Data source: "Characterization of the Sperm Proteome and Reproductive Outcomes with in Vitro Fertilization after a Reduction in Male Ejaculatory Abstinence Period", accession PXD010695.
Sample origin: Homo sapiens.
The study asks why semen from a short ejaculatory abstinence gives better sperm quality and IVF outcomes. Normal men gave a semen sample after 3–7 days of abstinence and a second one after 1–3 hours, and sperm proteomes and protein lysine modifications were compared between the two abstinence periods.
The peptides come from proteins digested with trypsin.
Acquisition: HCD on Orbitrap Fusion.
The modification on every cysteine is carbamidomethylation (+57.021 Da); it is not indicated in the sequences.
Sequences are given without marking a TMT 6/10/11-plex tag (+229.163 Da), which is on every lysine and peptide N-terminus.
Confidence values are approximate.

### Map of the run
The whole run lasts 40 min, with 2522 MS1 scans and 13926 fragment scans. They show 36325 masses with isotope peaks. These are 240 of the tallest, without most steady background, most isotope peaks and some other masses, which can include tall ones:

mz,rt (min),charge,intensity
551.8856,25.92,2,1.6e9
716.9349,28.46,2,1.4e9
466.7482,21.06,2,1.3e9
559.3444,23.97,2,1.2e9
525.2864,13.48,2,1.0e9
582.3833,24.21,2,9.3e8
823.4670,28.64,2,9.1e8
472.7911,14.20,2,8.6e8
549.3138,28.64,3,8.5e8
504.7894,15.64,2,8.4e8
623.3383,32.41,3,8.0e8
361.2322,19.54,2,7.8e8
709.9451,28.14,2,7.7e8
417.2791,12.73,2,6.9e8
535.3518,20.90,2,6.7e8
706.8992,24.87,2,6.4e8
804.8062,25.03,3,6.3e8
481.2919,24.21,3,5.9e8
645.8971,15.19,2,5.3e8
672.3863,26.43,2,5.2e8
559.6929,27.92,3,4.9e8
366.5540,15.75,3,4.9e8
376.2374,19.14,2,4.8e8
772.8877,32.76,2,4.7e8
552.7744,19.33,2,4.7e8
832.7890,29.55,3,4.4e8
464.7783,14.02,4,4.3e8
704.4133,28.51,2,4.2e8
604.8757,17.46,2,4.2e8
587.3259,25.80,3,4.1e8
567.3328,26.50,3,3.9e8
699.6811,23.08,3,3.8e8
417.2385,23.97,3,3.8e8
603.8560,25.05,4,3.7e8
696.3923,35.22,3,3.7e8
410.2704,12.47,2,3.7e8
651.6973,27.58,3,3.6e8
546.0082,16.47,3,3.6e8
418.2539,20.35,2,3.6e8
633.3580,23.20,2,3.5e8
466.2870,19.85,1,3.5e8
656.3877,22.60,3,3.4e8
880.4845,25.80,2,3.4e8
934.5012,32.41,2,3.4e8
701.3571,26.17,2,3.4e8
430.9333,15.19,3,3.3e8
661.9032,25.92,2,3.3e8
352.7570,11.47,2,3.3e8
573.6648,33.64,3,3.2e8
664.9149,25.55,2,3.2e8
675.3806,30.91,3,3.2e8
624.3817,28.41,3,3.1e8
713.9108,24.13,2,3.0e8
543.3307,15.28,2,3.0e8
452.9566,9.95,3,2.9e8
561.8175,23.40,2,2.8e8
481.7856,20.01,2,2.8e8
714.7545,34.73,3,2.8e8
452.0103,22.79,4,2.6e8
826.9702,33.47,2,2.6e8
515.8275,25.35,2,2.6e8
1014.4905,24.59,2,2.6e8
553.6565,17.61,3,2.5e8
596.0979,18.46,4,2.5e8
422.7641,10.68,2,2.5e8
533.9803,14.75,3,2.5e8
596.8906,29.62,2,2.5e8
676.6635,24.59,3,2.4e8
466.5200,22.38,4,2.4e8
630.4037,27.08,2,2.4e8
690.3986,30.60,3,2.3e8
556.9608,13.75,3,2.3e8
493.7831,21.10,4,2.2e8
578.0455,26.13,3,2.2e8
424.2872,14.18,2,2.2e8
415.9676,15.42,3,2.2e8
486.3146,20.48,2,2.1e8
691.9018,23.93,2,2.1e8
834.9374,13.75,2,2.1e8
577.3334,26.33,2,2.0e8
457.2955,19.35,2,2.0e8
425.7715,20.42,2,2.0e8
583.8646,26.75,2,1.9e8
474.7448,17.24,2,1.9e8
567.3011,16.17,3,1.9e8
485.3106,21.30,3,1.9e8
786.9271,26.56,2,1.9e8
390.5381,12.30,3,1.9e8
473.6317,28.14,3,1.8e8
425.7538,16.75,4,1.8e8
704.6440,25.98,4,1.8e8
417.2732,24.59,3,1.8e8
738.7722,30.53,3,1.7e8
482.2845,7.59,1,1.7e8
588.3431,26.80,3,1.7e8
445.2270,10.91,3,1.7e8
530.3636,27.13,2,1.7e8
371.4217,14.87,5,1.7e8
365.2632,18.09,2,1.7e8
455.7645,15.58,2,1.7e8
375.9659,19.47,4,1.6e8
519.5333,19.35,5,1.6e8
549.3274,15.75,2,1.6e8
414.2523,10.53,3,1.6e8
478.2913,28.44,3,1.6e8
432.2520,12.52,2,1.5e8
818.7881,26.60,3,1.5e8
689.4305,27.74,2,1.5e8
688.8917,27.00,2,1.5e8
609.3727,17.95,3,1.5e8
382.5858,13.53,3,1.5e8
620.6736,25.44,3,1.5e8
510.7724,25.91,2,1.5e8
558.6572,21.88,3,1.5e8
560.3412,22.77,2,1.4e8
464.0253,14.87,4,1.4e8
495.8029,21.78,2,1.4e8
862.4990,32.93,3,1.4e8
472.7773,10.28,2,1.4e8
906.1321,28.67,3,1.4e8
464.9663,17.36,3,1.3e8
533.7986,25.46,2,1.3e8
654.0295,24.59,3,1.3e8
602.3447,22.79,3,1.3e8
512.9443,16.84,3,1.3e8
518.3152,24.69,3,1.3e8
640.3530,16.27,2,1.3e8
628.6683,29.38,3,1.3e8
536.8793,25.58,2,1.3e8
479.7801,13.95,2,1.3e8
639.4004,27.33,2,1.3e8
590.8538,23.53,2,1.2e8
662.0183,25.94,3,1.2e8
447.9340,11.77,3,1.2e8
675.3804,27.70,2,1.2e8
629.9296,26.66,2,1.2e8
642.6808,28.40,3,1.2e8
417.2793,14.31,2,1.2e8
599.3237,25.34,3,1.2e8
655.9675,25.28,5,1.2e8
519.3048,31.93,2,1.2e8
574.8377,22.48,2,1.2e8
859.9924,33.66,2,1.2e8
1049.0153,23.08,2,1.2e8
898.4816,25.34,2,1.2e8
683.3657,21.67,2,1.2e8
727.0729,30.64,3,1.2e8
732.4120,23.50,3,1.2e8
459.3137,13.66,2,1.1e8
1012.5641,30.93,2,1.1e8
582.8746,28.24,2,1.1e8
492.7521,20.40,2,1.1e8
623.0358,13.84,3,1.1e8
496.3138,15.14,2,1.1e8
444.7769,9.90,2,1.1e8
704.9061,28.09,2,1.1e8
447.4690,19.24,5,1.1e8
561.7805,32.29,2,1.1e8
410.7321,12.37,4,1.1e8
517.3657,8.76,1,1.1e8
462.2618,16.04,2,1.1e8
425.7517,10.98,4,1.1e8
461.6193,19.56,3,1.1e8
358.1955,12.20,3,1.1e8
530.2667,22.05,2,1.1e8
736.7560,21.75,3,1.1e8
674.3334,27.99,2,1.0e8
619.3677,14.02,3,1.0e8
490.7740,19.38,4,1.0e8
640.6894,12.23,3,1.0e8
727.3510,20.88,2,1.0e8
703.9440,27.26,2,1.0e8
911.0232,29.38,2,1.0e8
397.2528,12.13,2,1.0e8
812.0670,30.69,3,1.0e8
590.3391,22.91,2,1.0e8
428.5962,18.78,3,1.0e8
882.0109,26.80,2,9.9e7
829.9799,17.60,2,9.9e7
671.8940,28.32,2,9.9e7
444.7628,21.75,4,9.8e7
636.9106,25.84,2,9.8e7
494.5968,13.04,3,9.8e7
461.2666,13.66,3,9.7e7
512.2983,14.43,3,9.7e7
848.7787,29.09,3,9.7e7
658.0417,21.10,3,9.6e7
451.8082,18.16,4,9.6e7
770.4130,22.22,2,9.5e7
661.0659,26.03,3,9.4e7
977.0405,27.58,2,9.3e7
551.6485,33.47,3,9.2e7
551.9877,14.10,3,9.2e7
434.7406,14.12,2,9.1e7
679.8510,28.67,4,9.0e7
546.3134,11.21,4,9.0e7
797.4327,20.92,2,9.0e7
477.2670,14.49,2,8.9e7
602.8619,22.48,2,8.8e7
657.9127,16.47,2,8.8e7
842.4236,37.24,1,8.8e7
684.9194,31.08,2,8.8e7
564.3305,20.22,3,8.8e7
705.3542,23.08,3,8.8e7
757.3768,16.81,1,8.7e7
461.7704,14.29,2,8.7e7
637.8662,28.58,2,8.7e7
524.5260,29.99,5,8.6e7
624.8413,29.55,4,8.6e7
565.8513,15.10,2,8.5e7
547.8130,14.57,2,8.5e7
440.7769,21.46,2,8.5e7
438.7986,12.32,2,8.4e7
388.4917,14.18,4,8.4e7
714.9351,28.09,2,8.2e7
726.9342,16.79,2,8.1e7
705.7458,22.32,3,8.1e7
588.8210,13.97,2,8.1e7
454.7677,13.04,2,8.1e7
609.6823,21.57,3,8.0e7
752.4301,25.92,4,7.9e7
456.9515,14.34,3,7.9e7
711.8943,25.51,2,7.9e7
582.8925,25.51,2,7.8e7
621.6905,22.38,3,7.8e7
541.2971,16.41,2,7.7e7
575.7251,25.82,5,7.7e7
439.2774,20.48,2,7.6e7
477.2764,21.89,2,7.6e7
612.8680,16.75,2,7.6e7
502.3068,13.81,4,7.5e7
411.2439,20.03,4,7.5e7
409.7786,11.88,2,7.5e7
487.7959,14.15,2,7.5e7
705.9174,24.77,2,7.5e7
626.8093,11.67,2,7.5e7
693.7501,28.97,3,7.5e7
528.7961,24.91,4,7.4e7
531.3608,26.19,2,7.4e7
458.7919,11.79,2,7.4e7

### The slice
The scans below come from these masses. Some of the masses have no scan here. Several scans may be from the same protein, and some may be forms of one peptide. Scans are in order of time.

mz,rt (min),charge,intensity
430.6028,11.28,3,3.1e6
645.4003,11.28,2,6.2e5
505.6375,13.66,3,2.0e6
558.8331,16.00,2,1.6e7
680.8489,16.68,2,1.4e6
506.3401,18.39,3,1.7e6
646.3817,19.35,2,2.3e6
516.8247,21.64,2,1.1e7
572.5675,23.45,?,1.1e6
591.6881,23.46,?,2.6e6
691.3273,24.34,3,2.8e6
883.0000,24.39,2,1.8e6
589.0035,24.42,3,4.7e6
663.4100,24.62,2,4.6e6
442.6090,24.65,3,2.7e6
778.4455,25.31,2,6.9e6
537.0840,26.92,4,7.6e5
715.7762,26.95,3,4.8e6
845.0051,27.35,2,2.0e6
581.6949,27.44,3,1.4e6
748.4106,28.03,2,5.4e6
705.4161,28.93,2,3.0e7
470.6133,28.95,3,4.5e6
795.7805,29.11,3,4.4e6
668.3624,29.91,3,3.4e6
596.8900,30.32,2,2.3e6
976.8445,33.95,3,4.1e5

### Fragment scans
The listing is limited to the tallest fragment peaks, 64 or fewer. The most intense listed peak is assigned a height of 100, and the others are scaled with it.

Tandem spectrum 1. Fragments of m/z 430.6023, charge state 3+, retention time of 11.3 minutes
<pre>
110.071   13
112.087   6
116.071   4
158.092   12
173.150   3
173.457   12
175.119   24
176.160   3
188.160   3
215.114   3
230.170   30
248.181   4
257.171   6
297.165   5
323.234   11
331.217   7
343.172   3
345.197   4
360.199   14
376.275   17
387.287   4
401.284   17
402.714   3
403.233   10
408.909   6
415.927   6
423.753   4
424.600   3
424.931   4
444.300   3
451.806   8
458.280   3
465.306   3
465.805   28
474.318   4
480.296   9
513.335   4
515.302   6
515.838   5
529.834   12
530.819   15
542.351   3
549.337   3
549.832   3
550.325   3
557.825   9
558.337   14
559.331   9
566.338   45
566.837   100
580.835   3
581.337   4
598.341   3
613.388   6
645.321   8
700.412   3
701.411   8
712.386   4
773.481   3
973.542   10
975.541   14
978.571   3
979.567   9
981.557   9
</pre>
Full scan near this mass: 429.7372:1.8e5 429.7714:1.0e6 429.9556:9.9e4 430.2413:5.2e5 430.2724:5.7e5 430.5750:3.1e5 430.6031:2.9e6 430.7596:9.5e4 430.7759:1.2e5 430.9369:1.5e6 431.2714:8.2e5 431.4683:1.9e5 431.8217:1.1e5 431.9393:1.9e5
What each peak is: y1+ +R = 175.119, y3+ +QG = 360.199, y5++ +KE = 423.753, y6++ +L = 480.296, b1+ +T = 331.217, b2+ +L = 444.300, b3++ +K = 401.284, b4++ +E = 465.805, b5++ +Q = 529.834, y1-NH3+ = 158.092, y2-NH3+ = 215.114, y3-NH3+ = 343.172, b6-H2O++ = 549.337, b6-NH3++ = 549.832, precursor-H2O+++ = 424.600, precursor-NH3+++ = 424.931, immonium R-NH3 = 112.087, tag ion = 230.170
Matches:
1. TLKEQGR	0.99

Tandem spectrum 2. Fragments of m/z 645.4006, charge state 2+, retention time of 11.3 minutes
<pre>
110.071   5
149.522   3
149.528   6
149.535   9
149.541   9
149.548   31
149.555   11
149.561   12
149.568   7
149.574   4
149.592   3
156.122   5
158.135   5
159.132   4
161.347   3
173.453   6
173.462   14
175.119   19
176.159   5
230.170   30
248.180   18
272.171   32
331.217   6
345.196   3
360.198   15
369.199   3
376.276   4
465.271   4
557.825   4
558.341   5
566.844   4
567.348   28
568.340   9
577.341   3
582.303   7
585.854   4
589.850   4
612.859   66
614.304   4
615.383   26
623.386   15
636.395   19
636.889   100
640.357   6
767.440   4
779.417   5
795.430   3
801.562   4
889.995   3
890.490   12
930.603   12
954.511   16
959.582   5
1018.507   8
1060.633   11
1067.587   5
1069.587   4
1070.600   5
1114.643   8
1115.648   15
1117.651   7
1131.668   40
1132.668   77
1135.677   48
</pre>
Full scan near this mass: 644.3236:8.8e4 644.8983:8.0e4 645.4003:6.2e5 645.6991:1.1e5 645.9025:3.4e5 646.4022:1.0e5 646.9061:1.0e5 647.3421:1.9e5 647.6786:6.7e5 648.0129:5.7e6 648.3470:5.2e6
The same neutral mass as scan 1, at another charge and at about the same time. Recurring here: scan 1's b1+, y1+ and y3+.
What each peak is: y1+ +R = 175.119, y3+ +QG = 360.198, y6+ +LKE = 959.582, b1+ +T = 331.217, b3+ +LK = 801.562, b4+ +E = 930.603, b6++ +QG = 558.341, precursor-H2O++ = 636.395, precursor-NH3++ = 636.889, tag ion = 230.170
Matches:
1. TLKEQGR	0.85

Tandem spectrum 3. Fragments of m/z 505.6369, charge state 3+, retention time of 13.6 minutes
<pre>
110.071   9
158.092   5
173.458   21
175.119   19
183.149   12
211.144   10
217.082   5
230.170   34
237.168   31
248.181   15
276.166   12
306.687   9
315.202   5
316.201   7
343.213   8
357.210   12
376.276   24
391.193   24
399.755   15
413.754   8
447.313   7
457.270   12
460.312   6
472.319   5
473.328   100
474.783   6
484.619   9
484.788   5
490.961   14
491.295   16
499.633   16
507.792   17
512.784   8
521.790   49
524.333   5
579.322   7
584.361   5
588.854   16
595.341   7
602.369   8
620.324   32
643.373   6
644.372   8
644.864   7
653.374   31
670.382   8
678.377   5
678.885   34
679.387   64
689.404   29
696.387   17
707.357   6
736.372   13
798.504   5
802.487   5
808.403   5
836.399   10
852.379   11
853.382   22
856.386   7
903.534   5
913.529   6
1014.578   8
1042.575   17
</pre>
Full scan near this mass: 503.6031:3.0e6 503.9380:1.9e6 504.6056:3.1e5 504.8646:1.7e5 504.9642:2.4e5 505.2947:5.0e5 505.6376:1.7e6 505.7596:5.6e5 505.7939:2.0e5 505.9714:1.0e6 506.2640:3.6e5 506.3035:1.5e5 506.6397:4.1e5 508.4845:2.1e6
What each peak is: y1+ +K = 376.276, y2+ +P = 473.328, y2++ = 237.168, y3+ +E = 602.369, y4+ +S = 689.404, y5+ +I = 802.487, y6+ +T = 903.534, b3++ +RPE = 306.687, b4++ +T = 357.210, b5++ +I = 413.754, b6+ +S = 913.529, b6++ = 457.270, b7+ +E = 1042.575, b7++ = 521.790, y3-H2O+ = 584.361, y7-H2O++ = 507.792, b3-NH3+ = 595.341, b4-NH3+ = 696.387, b7-H2O++ = 512.784, a7+ = 1014.578, precursor-H2O+++ = 499.633, internal SE = 217.082, tag ion = 230.170
Matches:
1. RPETISEPK	0.99
Probable second peptide in the scan: GFADSER [z=2] - y1+ = 175.119, y3+ = 391.193, b4+ = 620.324, b5+ = 707.357, b6+ = 836.399

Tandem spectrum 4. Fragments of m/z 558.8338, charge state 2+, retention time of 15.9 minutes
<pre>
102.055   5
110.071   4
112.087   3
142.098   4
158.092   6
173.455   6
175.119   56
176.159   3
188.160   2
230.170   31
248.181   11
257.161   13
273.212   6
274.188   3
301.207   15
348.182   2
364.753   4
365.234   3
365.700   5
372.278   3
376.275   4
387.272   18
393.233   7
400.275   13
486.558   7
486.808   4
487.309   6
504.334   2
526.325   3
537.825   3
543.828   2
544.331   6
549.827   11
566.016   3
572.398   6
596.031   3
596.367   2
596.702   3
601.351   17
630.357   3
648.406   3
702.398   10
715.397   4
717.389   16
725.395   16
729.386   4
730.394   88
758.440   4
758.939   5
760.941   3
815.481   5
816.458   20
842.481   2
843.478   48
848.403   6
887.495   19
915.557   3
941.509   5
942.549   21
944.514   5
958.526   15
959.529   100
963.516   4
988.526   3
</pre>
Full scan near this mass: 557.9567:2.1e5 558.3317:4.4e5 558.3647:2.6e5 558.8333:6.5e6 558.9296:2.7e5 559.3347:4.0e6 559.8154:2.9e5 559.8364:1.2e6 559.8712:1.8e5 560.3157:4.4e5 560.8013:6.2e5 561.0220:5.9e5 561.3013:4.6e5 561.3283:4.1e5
What each peak is: y1+ +R = 175.119, y2+ +V = 274.188, y3+ +I = 387.272, y5+ +NE = 630.357, y6+ +S = 717.389, y7+ +V = 816.458, b1+ +A = 301.207, b2+ +V = 400.275, b3+ +S = 487.309, b4+ +N = 601.351, b5+ +E = 730.394, b6+ +I = 843.478, b7+ +V = 942.549, y1-NH3+ = 158.092, y2-NH3+ = 257.161, a1+ = 273.212, a2+ = 372.278, a5+ = 702.398, a6+ = 815.481, precursor-H2O++ = 549.827, immonium E = 102.055, immonium R-NH3 = 112.087, tag ion = 230.170
Matches:
1. AVSNEIVR	0.99

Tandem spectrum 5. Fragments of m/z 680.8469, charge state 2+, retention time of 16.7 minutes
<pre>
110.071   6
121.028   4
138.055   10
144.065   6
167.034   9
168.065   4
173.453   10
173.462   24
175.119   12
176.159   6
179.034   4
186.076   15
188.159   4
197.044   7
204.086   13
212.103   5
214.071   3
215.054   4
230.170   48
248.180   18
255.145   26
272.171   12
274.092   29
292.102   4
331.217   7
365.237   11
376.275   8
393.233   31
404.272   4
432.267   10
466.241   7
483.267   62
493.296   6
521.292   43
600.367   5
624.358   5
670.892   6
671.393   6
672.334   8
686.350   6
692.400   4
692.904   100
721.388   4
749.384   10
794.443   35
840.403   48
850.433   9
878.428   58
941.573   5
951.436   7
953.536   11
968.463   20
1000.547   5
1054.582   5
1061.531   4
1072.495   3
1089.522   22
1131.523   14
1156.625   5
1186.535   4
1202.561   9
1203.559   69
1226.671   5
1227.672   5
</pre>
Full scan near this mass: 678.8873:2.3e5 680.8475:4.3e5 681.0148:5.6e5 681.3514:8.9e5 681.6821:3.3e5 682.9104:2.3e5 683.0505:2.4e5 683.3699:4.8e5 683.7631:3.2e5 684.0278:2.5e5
What each peak is: y1+ +R = 175.119, y2+ +P = 272.171, y4+ +PN = 483.267, y7+ +PME = 840.403, y8+ +Q = 968.463, b1+ +Y = 393.233, b2+ +Q = 521.292, b4+ +PM = 749.384, b5+ +E = 878.428, b7+ +PN = 1089.522, y2-NH3+ = 255.145, y4-NH3+ = 466.241, y8-NH3+ = 951.436, b7-NH3+ = 1072.495, a1+ = 365.237, a2+ = 493.296, a4+ = 721.388, a5+ = 850.433, a7+ = 1061.531, precursor-NH3++ = 672.334, tag ion = 230.170
Matches:
1. YQPMEPNPR	0.99

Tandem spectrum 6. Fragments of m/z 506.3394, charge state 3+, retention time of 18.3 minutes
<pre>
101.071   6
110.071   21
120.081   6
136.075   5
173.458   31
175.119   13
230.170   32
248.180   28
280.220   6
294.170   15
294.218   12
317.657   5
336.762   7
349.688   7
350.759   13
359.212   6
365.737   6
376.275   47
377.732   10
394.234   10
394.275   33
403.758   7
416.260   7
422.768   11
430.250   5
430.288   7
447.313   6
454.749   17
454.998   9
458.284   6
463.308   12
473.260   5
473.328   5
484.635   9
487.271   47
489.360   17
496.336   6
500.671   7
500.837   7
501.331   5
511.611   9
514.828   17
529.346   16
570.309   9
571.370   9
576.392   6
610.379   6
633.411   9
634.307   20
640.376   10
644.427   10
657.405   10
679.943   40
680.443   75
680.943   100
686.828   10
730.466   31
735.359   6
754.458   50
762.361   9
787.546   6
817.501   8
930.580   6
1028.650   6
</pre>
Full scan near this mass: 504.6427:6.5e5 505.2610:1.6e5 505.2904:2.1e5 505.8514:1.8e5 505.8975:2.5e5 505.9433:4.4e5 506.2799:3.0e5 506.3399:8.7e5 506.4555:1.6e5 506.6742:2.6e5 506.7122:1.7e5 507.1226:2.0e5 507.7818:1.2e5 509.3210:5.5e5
What each peak is: y1+ +K = 376.275, y2+ +I = 489.360, y3+ +S = 576.392, y4+ +G = 633.411, y5+ +P = 730.466, y5++ = 365.737, y6+ +S = 817.501, y7+ +I = 930.580, b1++ +K = 294.218, b2++ +I = 350.759, b3+ +S = 787.546, b3++ = 394.275, b6+ +PGS = 1028.650, b6++ = 514.828, b7++ +I = 571.370, tag ion = 230.170
Matches:
1. KISPGSIK	0.99
Probable second peptide in the scan: EAGM(ox)QPQLQIR [z=3] - y1+ = 175.119, y3+ = 416.260, b2+ = 430.250, b3+ = 487.271, y4+ = 529.346, b4+ = 634.307, y5+ = 657.405, y6+ = 754.458, b5+ = 762.361

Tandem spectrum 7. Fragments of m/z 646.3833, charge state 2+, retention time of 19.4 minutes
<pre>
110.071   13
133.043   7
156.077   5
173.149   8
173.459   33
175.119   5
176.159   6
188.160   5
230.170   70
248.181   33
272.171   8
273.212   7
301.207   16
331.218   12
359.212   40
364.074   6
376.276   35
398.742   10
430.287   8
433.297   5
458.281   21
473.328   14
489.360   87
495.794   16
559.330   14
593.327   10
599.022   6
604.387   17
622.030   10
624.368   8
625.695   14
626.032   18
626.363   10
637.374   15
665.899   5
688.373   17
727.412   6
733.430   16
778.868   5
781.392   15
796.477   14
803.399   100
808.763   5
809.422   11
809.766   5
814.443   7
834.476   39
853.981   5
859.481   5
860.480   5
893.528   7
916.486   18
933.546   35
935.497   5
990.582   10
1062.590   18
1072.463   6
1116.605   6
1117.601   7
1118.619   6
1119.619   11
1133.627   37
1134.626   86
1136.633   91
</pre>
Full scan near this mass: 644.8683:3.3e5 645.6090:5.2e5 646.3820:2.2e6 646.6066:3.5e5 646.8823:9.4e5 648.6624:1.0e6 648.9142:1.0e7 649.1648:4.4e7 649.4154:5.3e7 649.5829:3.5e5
What each peak is: y1+ +K = 376.276, y2+ +L = 489.360, y3+ +D = 604.387, y4+ +E = 733.430, y5+ +T = 834.476, y6+ +V = 933.546, b1+ +E = 359.212, b2+ +V = 458.281, b3+ +T = 559.330, b4+ +E = 688.373, b5+ +D = 803.399, b6+ +L = 916.486, a1+ = 331.218, a2+ = 430.287, precursor-H2O++ = 637.374, tag ion = 230.170
Matches:
1. EVTEDLK	0.99

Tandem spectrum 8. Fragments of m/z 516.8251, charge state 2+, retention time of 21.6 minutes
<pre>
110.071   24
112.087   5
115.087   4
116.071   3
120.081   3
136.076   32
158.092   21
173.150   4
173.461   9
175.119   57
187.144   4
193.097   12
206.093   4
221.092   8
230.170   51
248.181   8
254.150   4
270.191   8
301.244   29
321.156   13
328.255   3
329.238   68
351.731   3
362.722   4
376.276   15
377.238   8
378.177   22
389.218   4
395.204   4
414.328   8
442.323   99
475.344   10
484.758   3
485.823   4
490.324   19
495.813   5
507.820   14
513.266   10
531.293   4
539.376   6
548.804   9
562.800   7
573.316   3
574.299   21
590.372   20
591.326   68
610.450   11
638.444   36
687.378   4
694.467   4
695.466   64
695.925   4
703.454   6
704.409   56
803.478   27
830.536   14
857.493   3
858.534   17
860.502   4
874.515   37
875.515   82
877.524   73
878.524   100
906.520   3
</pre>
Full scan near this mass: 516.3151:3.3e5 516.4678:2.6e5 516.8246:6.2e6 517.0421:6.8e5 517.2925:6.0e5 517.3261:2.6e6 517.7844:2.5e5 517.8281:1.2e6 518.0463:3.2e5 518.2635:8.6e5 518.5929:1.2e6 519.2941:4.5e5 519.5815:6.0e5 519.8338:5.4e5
What each peak is: y1+ +R = 175.119, y3+ +GY = 395.204, y5+ +PV = 591.326, y6+ +I = 704.409, b1+ +V = 329.238, b2+ +I = 442.323, b3+ +P = 539.376, b4+ +V = 638.444, b5+ +G = 695.466, b6+ +Y = 858.534, y1-NH3+ = 158.092, y2-NH3+ = 321.156, y3-NH3+ = 378.177, y5-NH3+ = 574.299, y6-NH3+ = 687.378, a1+ = 301.244, a2+ = 414.328, a4+ = 610.450, a6+ = 830.536, precursor-H2O++ = 507.820, internal GY-CO = 193.097, internal GY = 221.092, internal PVG = 254.150, immonium R-NH3 = 112.087, immonium Y = 136.076, tag ion = 230.170
Matches:
1. VIPVGYR	0.99

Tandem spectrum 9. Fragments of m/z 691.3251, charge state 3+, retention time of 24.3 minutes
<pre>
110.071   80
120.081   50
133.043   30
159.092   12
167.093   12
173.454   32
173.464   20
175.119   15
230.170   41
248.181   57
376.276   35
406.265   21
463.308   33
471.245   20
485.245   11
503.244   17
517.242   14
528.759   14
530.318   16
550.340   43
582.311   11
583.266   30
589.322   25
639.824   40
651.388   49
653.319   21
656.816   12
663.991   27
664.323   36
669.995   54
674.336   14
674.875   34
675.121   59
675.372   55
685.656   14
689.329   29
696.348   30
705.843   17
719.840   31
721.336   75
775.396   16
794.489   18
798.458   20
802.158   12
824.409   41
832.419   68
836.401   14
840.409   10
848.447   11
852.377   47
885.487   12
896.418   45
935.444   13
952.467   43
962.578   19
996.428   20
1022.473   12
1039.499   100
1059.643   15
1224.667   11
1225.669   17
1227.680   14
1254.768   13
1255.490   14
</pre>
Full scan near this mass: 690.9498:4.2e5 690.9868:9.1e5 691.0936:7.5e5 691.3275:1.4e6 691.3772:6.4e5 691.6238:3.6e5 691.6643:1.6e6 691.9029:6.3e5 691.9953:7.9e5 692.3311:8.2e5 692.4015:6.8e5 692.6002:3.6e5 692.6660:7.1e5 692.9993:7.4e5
What each peak is: y1+ +R = 175.119, y4+ +TCF = 583.266, y5+ +I = 696.348, y6+ +Q = 824.409, y7+ +Q = 952.467, y8+ +S = 1039.499, b3+ +M(ox)FE = 653.319, b5+ +WG = 896.418, b6++ +H = 517.242, y7-NH3+ = 935.444, y8-NH3+ = 1022.473, b3-CH4SO+ = 589.322, b4-CH4SO+ = 775.396, b5-CH4SO+ = 832.419, precursor-CH4SO+++ = 669.995, precursor-NH3+++ = 685.656, immonium H = 110.071, immonium F = 120.081, immonium C(cam) = 133.043, immonium W = 159.092, tag ion = 230.170
Matches:
1. M(ox)FEWGHSQQITCFR	0.90

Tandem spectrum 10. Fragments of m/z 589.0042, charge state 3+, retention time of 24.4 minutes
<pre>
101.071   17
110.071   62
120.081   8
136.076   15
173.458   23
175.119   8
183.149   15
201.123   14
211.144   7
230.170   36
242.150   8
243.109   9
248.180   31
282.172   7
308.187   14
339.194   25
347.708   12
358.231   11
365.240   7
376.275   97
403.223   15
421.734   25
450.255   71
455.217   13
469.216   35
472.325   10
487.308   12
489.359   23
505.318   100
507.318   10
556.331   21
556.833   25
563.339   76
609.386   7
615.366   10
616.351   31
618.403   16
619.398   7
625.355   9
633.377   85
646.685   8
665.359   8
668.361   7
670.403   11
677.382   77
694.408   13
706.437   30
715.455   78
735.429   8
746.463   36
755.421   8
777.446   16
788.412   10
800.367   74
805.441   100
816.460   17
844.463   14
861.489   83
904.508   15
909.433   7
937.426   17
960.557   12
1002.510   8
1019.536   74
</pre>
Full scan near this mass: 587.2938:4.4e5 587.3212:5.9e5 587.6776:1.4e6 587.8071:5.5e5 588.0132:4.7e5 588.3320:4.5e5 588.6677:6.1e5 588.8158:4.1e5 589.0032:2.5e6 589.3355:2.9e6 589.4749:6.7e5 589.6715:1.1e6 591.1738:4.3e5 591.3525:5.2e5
What each peak is: y1+ +K = 376.275, y2+ +E = 505.318, y3+ +Q = 633.377, y4+ +L = 746.463, y5+ +D = 861.489, y6+ +V = 960.557, b2+ +GY = 450.255, b3+ +L = 563.339, b4+ +N = 677.382, b5+ +Q = 805.441, b6+ +V = 904.508, b7+ +D = 1019.536, y2-H2O+ = 487.308, y3-H2O+ = 615.366, y3-NH3+ = 616.351, y3-H2O++ = 308.187, y5-NH3+ = 844.463, b5-NH3+ = 788.412, b7-NH3+ = 1002.510, a5+ = 777.446, internal LQ = 242.150, internal NQ = 243.109, immonium Q = 101.071, immonium Y = 136.076, tag ion = 230.170
Matches:
1. GYLNQVDLQEK	0.99

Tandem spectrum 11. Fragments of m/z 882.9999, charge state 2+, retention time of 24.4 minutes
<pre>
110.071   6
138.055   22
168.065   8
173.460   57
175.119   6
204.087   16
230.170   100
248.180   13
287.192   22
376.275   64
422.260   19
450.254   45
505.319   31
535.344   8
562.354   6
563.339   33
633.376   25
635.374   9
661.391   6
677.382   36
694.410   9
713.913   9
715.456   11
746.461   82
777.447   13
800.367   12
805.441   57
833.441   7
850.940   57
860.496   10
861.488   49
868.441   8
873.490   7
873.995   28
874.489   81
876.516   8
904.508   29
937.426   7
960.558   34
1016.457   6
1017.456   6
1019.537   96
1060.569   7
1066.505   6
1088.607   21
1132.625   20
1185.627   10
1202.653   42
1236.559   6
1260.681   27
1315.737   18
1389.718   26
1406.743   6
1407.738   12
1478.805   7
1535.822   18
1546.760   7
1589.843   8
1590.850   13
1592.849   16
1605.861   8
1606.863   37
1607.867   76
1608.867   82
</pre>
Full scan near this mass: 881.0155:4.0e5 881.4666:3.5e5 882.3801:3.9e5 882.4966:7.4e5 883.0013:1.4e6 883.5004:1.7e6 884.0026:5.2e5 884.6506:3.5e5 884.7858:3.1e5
The same neutral mass as scan 10, in a different charge state and at about the same time. Shared peaks include that scan's b6+, b7+, y1+, y2+, y3+, y4+, y5+ and y6+.
What each peak is: y1+ +K = 376.275, y2+ +E = 505.319, y3+ +Q = 633.376, y4+ +L = 746.461, y5+ +D = 861.488, y6+ +V = 960.558, y7+ +Q = 1088.607, y8+ +N = 1202.653, y9+ +L = 1315.737, y10+ +Y = 1478.805, b1+ +G = 287.192, b2+ +Y = 450.254, b3+ +L = 563.339, b4+ +N = 677.382, b5+ +Q = 805.441, b6+ +V = 904.508, b7+ +D = 1019.537, b8+ +L = 1132.625, b9+ +Q = 1260.681, b10+ +E = 1389.718, y8-NH3+ = 1185.627, a2+ = 422.260, a3+ = 535.344, a5+ = 777.447, a6+ = 876.516, precursor-H2O++ = 873.995, precursor-NH3++ = 874.489, tag ion = 230.170
Matches:
1. GYLNQVDLQEK	0.99

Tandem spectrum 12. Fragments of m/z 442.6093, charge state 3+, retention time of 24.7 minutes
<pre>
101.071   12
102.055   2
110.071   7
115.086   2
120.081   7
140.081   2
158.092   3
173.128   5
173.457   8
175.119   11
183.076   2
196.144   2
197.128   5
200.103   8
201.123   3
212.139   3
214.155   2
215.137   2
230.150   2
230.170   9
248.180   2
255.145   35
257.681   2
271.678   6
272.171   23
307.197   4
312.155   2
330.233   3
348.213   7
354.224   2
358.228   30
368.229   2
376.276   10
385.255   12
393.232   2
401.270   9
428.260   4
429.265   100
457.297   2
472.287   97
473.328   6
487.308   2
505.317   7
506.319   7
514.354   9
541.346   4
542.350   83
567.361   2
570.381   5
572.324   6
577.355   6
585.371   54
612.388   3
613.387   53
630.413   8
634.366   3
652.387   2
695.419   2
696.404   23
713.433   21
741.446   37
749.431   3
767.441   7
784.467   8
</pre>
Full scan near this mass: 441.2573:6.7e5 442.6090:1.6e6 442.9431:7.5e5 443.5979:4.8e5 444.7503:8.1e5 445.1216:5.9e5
What each peak is: y1+ +R = 175.119, y2+ +P = 272.171, y3+ +L = 385.255, y4+ +S = 472.287, y5+ +I = 585.371, y6+ +Q = 713.433, y7+ +A = 784.467, b1+ +Q = 358.228, b2+ +A = 429.265, b3+ +L = 542.350, b4+ +A = 613.387, b5+ +Q = 741.446, y1-NH3+ = 158.092, y2-NH3+ = 255.145, y3-NH3+ = 368.229, y5-H2O+ = 567.361, y6-H2O+ = 695.419, y6-NH3+ = 696.404, y6-H2O++ = 348.213, y7-NH3+ = 767.441, a1+ = 330.233, a2+ = 401.270, a3+ = 514.354, internal IS-CO = 173.128, internal AQ = 200.103, internal IS = 201.123, immonium Q = 101.071, tag ion = 230.170
Matches:
1. QALAQISLPR	0.99

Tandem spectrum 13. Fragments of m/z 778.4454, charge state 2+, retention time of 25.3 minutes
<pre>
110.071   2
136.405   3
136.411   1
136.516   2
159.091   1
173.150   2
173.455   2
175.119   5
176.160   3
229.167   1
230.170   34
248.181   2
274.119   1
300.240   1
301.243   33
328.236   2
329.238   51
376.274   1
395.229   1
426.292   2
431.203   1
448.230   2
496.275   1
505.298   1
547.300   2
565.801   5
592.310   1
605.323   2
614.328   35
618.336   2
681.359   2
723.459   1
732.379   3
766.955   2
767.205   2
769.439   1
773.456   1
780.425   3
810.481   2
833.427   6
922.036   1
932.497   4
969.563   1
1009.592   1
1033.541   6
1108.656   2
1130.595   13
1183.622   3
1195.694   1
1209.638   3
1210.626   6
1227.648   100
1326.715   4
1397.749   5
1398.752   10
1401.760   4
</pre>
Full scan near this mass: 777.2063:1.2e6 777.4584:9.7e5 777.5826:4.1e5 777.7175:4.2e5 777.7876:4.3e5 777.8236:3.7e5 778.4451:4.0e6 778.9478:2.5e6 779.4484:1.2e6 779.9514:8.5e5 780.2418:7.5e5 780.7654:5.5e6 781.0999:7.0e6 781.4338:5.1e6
What each peak is: y1+ +R = 175.119, y3+ +SW = 448.230, y4+ +V = 547.300, y5+ +A = 618.336, y6+ +N = 732.379, y7+ +T = 833.427, y8+ +V = 932.497, y9+ +T = 1033.541, y10+ +P = 1130.595, y10++ = 565.801, y11+ +P = 1227.648, y11++ = 614.328, b1+ +V = 329.238, b2+ +P = 426.292, b5+ +PTV = 723.459, b8+ +TNA = 1009.592, b9+ +V = 1108.656, b10+ +S = 1195.694, y3-NH3+ = 431.203, y11-H2O+ = 1209.638, y11-NH3+ = 1210.626, y11-H2O++ = 605.323, a1+ = 301.243, precursor-H2O++ = 769.439, internal SW = 274.119, internal PPTV = 395.229, internal PPTVT = 496.275, immonium W = 159.091, tag ion = 230.170
Matches:
1. VPPTVTNAVSWR	0.99

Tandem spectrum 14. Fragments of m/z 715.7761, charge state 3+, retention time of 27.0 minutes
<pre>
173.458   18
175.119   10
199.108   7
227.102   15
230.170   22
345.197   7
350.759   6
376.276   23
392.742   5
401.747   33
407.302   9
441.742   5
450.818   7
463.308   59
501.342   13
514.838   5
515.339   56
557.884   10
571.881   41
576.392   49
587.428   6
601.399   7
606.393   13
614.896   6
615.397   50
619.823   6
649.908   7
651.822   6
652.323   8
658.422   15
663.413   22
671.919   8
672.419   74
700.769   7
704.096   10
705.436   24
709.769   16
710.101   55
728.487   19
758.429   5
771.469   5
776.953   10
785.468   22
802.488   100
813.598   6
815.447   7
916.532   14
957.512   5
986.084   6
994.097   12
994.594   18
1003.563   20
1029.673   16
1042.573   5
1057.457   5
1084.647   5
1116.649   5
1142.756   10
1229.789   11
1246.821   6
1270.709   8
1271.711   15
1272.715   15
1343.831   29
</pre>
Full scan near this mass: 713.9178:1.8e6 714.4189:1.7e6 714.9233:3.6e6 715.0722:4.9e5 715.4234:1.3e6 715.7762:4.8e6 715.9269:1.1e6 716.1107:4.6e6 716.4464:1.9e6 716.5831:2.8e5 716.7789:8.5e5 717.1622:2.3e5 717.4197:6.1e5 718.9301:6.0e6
What each peak is: y1+ +K = 376.276, y2+ +S = 463.308, y3+ +I = 576.392, y4+ +E = 705.436, y5+ +P = 802.488, y5++ = 401.747, y6+ +N = 916.532, y7+ +S = 1003.563, y8+ +L = 1116.649, b1+ +K = 587.428, b2++ +L = 350.759, b3+ +L = 813.598, b3++ = 407.302, b4++ +S = 450.818, b5+ +E = 1029.673, b5++ = 515.339, b6+ +L = 1142.756, b6++ = 571.881, b7+ +S = 1229.789, b7++ = 615.397, b8+ +N = 1343.831, b8++ = 672.419, b10++ +PE = 785.468, y5-H2O++ = 392.742, b7-H2O++ = 606.393, b8-H2O++ = 663.413, b10-NH3++ = 776.953, precursor-H2O+++ = 709.769, precursor-NH3+++ = 710.101, internal PE-CO = 199.108, internal PE = 227.102, tag ion = 230.170
Matches:
1. KLLSELSNPEISK	0.99

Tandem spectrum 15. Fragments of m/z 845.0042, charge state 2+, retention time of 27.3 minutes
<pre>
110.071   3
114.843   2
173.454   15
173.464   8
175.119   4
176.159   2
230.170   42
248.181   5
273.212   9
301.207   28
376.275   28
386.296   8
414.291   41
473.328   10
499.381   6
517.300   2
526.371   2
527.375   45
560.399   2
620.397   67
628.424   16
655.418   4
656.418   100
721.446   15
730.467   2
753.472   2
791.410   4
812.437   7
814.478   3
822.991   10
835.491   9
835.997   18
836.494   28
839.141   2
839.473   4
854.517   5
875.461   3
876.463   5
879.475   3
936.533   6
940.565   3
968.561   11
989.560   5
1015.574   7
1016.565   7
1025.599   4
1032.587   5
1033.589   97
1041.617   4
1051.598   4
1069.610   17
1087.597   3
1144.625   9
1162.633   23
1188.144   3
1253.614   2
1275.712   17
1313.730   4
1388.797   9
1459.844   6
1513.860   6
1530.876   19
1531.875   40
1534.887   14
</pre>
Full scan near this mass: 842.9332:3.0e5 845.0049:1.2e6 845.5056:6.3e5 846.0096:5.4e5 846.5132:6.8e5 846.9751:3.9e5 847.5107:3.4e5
What each peak is: y1+ +K = 376.275, y3+ +PF = 620.397, y4+ +T = 721.446, y5+ +N = 835.491, y6+ +T = 936.533, y7+ +P = 1033.589, y7++ = 517.300, y8+ +E = 1162.633, y9+ +L = 1275.712, y10+ +L = 1388.797, b1+ +A = 301.207, b2+ +L = 414.291, b3+ +L = 527.375, b4+ +E = 656.418, b5+ +P = 753.472, b6+ +T = 854.517, b7+ +N = 968.561, b8+ +T = 1069.610, b10+ +PF = 1313.730, y7-H2O+ = 1015.574, y7-NH3+ = 1016.565, y8-H2O+ = 1144.625, b8-H2O+ = 1051.598, a1+ = 273.212, a2+ = 386.296, a3+ = 499.381, a4+ = 628.424, a7+ = 940.565, a8+ = 1041.617, precursor-H2O++ = 835.997, precursor-NH3++ = 836.494, tag ion = 230.170
Matches:
1. ALLEPTNTPFK	0.99

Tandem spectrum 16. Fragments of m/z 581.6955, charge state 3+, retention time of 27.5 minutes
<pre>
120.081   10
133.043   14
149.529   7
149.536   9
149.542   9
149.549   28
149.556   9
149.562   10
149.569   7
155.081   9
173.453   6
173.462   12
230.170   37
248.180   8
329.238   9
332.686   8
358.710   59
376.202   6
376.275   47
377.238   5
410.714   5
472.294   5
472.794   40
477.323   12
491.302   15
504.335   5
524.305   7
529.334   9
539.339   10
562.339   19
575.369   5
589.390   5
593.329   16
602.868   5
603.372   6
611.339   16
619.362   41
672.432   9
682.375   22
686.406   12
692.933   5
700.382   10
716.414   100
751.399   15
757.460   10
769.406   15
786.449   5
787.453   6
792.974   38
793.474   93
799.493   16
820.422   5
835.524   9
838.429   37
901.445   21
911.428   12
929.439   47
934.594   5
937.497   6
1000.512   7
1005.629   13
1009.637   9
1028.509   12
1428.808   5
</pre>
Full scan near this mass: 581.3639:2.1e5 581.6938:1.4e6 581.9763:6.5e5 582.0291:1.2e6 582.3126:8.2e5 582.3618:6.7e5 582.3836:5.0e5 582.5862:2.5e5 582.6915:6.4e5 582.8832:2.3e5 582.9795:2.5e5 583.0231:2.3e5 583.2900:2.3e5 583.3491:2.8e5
What each peak is: y1+ +K = 376.275, y2+ +Y = 539.339, y3+ +F = 686.406, y4+ +I = 799.493, y7++ +IKD = 692.933, b2+ +EI = 472.294, b4++ +KD = 472.794, b5++ +I = 529.334, b6++ +F = 602.868, immonium F = 120.081, tag ion = 230.170, b6++ isotope = 603.372
Matches:
1. EIKDIFYK	0.90
Probable second peptide in the scan: FFSASCVPGADK [z=3] - y2+ = 491.302, b2+ = 524.305, y3+ = 562.339, b3+ = 611.339, y4+ = 619.362, b4+ = 682.375, y5+ = 716.414, b5+ = 769.406, b6+ = 929.439, b7+ = 1028.509

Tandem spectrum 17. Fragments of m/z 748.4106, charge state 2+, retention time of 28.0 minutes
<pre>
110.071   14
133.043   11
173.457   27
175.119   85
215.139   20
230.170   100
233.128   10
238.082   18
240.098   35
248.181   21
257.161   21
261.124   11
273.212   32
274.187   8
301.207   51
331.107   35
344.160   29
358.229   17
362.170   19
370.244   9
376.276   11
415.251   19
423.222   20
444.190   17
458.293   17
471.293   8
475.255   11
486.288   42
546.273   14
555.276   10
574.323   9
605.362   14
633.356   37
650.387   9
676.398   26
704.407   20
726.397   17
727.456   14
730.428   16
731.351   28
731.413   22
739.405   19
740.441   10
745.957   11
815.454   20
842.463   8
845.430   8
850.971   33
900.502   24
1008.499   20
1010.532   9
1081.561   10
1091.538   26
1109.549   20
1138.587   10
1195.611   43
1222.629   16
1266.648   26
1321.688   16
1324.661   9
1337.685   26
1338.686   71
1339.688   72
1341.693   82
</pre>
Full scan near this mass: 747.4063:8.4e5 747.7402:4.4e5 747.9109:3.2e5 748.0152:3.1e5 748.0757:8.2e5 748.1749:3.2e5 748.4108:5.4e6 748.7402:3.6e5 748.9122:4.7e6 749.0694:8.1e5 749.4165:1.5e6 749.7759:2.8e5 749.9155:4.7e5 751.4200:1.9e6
What each peak is: y1+ +R = 175.119, y2+ +V = 274.187, y8+ = 1010.532, y9+ +A = 1081.561, y10+ +G = 1138.587, y11+ +G = 1195.611, b1+ +A = 301.207, b2+ +G = 358.229, b3+ +G = 415.251, b4+ +A = 486.288, b5+ +F = 633.356, b7+ +DP = 845.430, b8+ +Y = 1008.499, b9+ +T = 1109.549, b10+ +L = 1222.629, b11+ +V = 1321.688, y2-NH3+ = 257.161, y3-NH3+ = 370.244, y4-NH3+ = 471.293, y6-H2O+ = 730.428, y6-NH3+ = 731.413, b9-H2O+ = 1091.538, a1+ = 273.212, a4+ = 458.293, a5+ = 605.362, precursor-H2O++ = 739.405, internal PYT-H2O = 344.160, internal PYT = 362.170, internal PYTL = 475.255, internal PYTLV = 574.323, tag ion = 230.170
Matches:
1. AGGAFDPYTLVR	0.99

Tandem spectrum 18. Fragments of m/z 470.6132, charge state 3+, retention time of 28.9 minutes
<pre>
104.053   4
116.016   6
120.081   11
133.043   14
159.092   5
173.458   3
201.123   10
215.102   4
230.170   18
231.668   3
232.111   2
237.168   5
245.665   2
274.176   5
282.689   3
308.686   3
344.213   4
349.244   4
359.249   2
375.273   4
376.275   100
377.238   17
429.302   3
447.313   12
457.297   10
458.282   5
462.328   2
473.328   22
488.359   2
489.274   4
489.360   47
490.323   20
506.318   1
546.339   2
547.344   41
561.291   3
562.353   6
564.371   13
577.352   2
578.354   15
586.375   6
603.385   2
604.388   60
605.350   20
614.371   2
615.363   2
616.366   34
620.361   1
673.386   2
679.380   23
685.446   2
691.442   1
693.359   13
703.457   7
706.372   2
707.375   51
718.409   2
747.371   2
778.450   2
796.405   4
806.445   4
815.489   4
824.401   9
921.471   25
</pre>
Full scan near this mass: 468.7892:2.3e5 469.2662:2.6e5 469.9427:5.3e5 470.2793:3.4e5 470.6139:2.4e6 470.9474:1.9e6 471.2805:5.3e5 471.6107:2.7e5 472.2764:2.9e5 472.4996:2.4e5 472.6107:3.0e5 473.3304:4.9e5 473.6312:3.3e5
What each peak is: y1+ +K = 376.275, y2+ +I = 489.360, y3+ +D = 604.388, y4+ +V = 703.457, b1+ +F = 377.238, b2+ +L = 490.323, b3+ +G = 547.344, b4+ +C = 707.375, b5+ +V = 806.445, b6+ +D = 921.471, y1-NH3+ = 359.249, y3-H2O+ = 586.375, y4-H2O+ = 685.446, a1+ = 349.244, a2+ = 462.328, a4+ = 679.380, a5+ = 778.450, internal VD = 215.102, immonium F = 120.081, immonium C(cam) = 133.043, tag ion = 230.170
Matches:
1. FLGCVDIK	0.99

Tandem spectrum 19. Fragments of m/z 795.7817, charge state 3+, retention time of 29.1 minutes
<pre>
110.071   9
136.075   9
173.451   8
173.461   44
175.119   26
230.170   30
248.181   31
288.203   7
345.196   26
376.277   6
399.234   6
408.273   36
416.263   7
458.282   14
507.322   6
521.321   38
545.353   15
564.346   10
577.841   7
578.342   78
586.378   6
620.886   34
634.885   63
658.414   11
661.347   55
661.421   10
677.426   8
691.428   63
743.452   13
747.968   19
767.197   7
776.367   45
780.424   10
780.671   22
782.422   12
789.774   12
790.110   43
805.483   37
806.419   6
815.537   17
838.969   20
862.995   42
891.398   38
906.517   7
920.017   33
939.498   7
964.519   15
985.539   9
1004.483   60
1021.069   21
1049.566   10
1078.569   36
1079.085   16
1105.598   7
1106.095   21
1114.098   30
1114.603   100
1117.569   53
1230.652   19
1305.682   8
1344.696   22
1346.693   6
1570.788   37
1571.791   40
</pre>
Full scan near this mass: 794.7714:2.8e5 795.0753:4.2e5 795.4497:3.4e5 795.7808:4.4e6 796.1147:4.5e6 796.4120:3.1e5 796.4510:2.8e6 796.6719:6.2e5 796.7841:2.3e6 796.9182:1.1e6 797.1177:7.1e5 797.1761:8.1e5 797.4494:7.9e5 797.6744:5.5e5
What each peak is: y1+ +R = 175.119, y2+ +I = 288.203, y3+ +Q = 416.263, y5+ +NM = 661.347, y6+ +D = 776.367, y7+ +D = 891.398, y8+ +L = 1004.483, y9+ +L = 1117.569, y10+ +I = 1230.652, y11+ +N = 1344.696, y13+ +PE = 1570.788, y14++ +K = 964.519, y15++ +L = 1021.069, b1+ +D = 345.196, b2+ +L = 458.282, b3+ +K = 815.537, b3++ = 408.273, b5++ +PE = 521.321, b6++ +N = 578.342, b7++ +I = 634.885, b8++ +L = 691.428, b9++ +L = 747.968, b10++ +D = 805.483, b11++ +D = 862.995, b12++ +N = 920.017, b13++ +M = 985.539, b14++ +Q = 1049.566, y3-NH3+ = 399.234, precursor-H2O+++ = 789.774, precursor-NH3+++ = 790.110, tag ion = 230.170, y13+ isotope = 1571.791
Matches:
1. DLKPENILLDDNMQIR	0.99

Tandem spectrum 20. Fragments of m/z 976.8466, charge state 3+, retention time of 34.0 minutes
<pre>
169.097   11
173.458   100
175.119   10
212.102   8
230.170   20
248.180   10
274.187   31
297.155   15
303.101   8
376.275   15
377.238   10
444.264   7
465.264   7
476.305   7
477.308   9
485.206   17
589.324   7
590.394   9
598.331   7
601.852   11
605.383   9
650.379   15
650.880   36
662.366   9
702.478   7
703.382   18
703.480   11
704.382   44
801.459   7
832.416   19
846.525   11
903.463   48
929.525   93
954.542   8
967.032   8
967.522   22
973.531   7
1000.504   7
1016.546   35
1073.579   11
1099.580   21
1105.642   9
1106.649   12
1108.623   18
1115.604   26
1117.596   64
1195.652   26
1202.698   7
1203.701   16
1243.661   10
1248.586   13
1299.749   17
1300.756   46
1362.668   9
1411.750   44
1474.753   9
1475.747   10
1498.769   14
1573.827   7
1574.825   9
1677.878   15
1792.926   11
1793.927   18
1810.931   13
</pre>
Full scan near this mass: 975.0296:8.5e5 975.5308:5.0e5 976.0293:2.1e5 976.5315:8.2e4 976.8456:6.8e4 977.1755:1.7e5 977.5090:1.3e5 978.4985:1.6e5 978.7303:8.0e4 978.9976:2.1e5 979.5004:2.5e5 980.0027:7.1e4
What each peak is: y1+ +R = 175.119, y5+ = 662.366, y8+ +PGI = 929.525, y8++ = 465.264, y9+ +W = 1115.604, y10+ +Q = 1243.661, y12+ +PA = 1411.750, y16+ = 1810.931, b5+ = 703.382, b7+ +EA = 903.463, b8+ +L = 1016.546, b9+ +T = 1117.596, y16-H2O+ = 1792.926, b9-H2O+ = 1099.580, internal PAQ = 297.155, tag ion = 230.170, b5+ isotope = 704.382, y16-H2O+ isotope = 1793.927
Matches:
1. TGSLDEALTPNTSPAQWPGITCLIR via the M+1 peak	0.99

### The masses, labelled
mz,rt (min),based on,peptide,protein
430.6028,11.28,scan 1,TLKEQGR,IARS1
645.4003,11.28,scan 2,TLKEQGR,IARS1
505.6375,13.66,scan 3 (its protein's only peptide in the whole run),RPETISEPK,TDP2 (rests on one peptide)
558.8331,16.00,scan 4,AVSNEIVR,MPO
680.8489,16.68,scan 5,YQPMEPNPR,MPO
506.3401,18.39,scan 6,KISPGSIK,EFCAB5
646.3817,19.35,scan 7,EVTEDLK,EFCAB5
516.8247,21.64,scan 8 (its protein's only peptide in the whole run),VIPVGYR,EFHB (rests on one peptide)
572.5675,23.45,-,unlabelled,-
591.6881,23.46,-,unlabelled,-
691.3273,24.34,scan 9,M(ox)FEWGHSQQITCFR,DMXL1
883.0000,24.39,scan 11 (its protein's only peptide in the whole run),GYLNQVDLQEK,TTC12 (rests on one peptide)
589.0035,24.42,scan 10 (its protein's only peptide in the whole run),GYLNQVDLQEK,TTC12 (rests on one peptide)
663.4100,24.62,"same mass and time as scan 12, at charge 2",QALAQISLPR,MPO
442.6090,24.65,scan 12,QALAQISLPR,MPO
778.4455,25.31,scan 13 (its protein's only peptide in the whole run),VPPTVTNAVSWR,AP1M2 (rests on one peptide)
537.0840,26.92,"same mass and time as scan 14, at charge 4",KLLSELSNPEISK,DMXL1
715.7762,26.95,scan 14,KLLSELSNPEISK,DMXL1
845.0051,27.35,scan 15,ALLEPTNTPFK,DMXL1
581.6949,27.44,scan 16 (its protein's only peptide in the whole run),EIKDIFYK,CYP51A1 (rests on one peptide)
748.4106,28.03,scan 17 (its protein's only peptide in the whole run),AGGAFDPYTLVR,SYNGR1 (rests on one peptide)
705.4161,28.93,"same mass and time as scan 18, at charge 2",FLGCVDIK,PSMD13
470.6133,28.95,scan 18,FLGCVDIK,PSMD13
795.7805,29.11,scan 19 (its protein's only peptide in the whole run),DLKPENILLDDNMQIR,PHKG2 (rests on one peptide)
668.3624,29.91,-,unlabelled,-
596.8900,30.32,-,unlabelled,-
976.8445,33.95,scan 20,TGSLDEALTPNTSPAQWPGITCLIR via the M+1 peak,DMXL1

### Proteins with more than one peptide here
- Scans 4, 5 and 12: 3 peptides of Myeloperoxidase (MPO, P05164). These scans cover residues 229-236, 516-524 and 692-701 of its 745 residues.
- Scans 6 and 7: 2 peptides of EF-hand calcium-binding domain-containing protein 5 (EFCAB5, A4FU69). These scans cover residues 72-79 and 240-246 of its 1503 residues.
- Scans 9, 14, 15 and 20: 4 peptides of DmX-like protein 1 (DMXL1, Q9Y485). These scans cover residues 781-793, 2278-2302, 2572-2582 and 2770-2783 of its 3027 residues.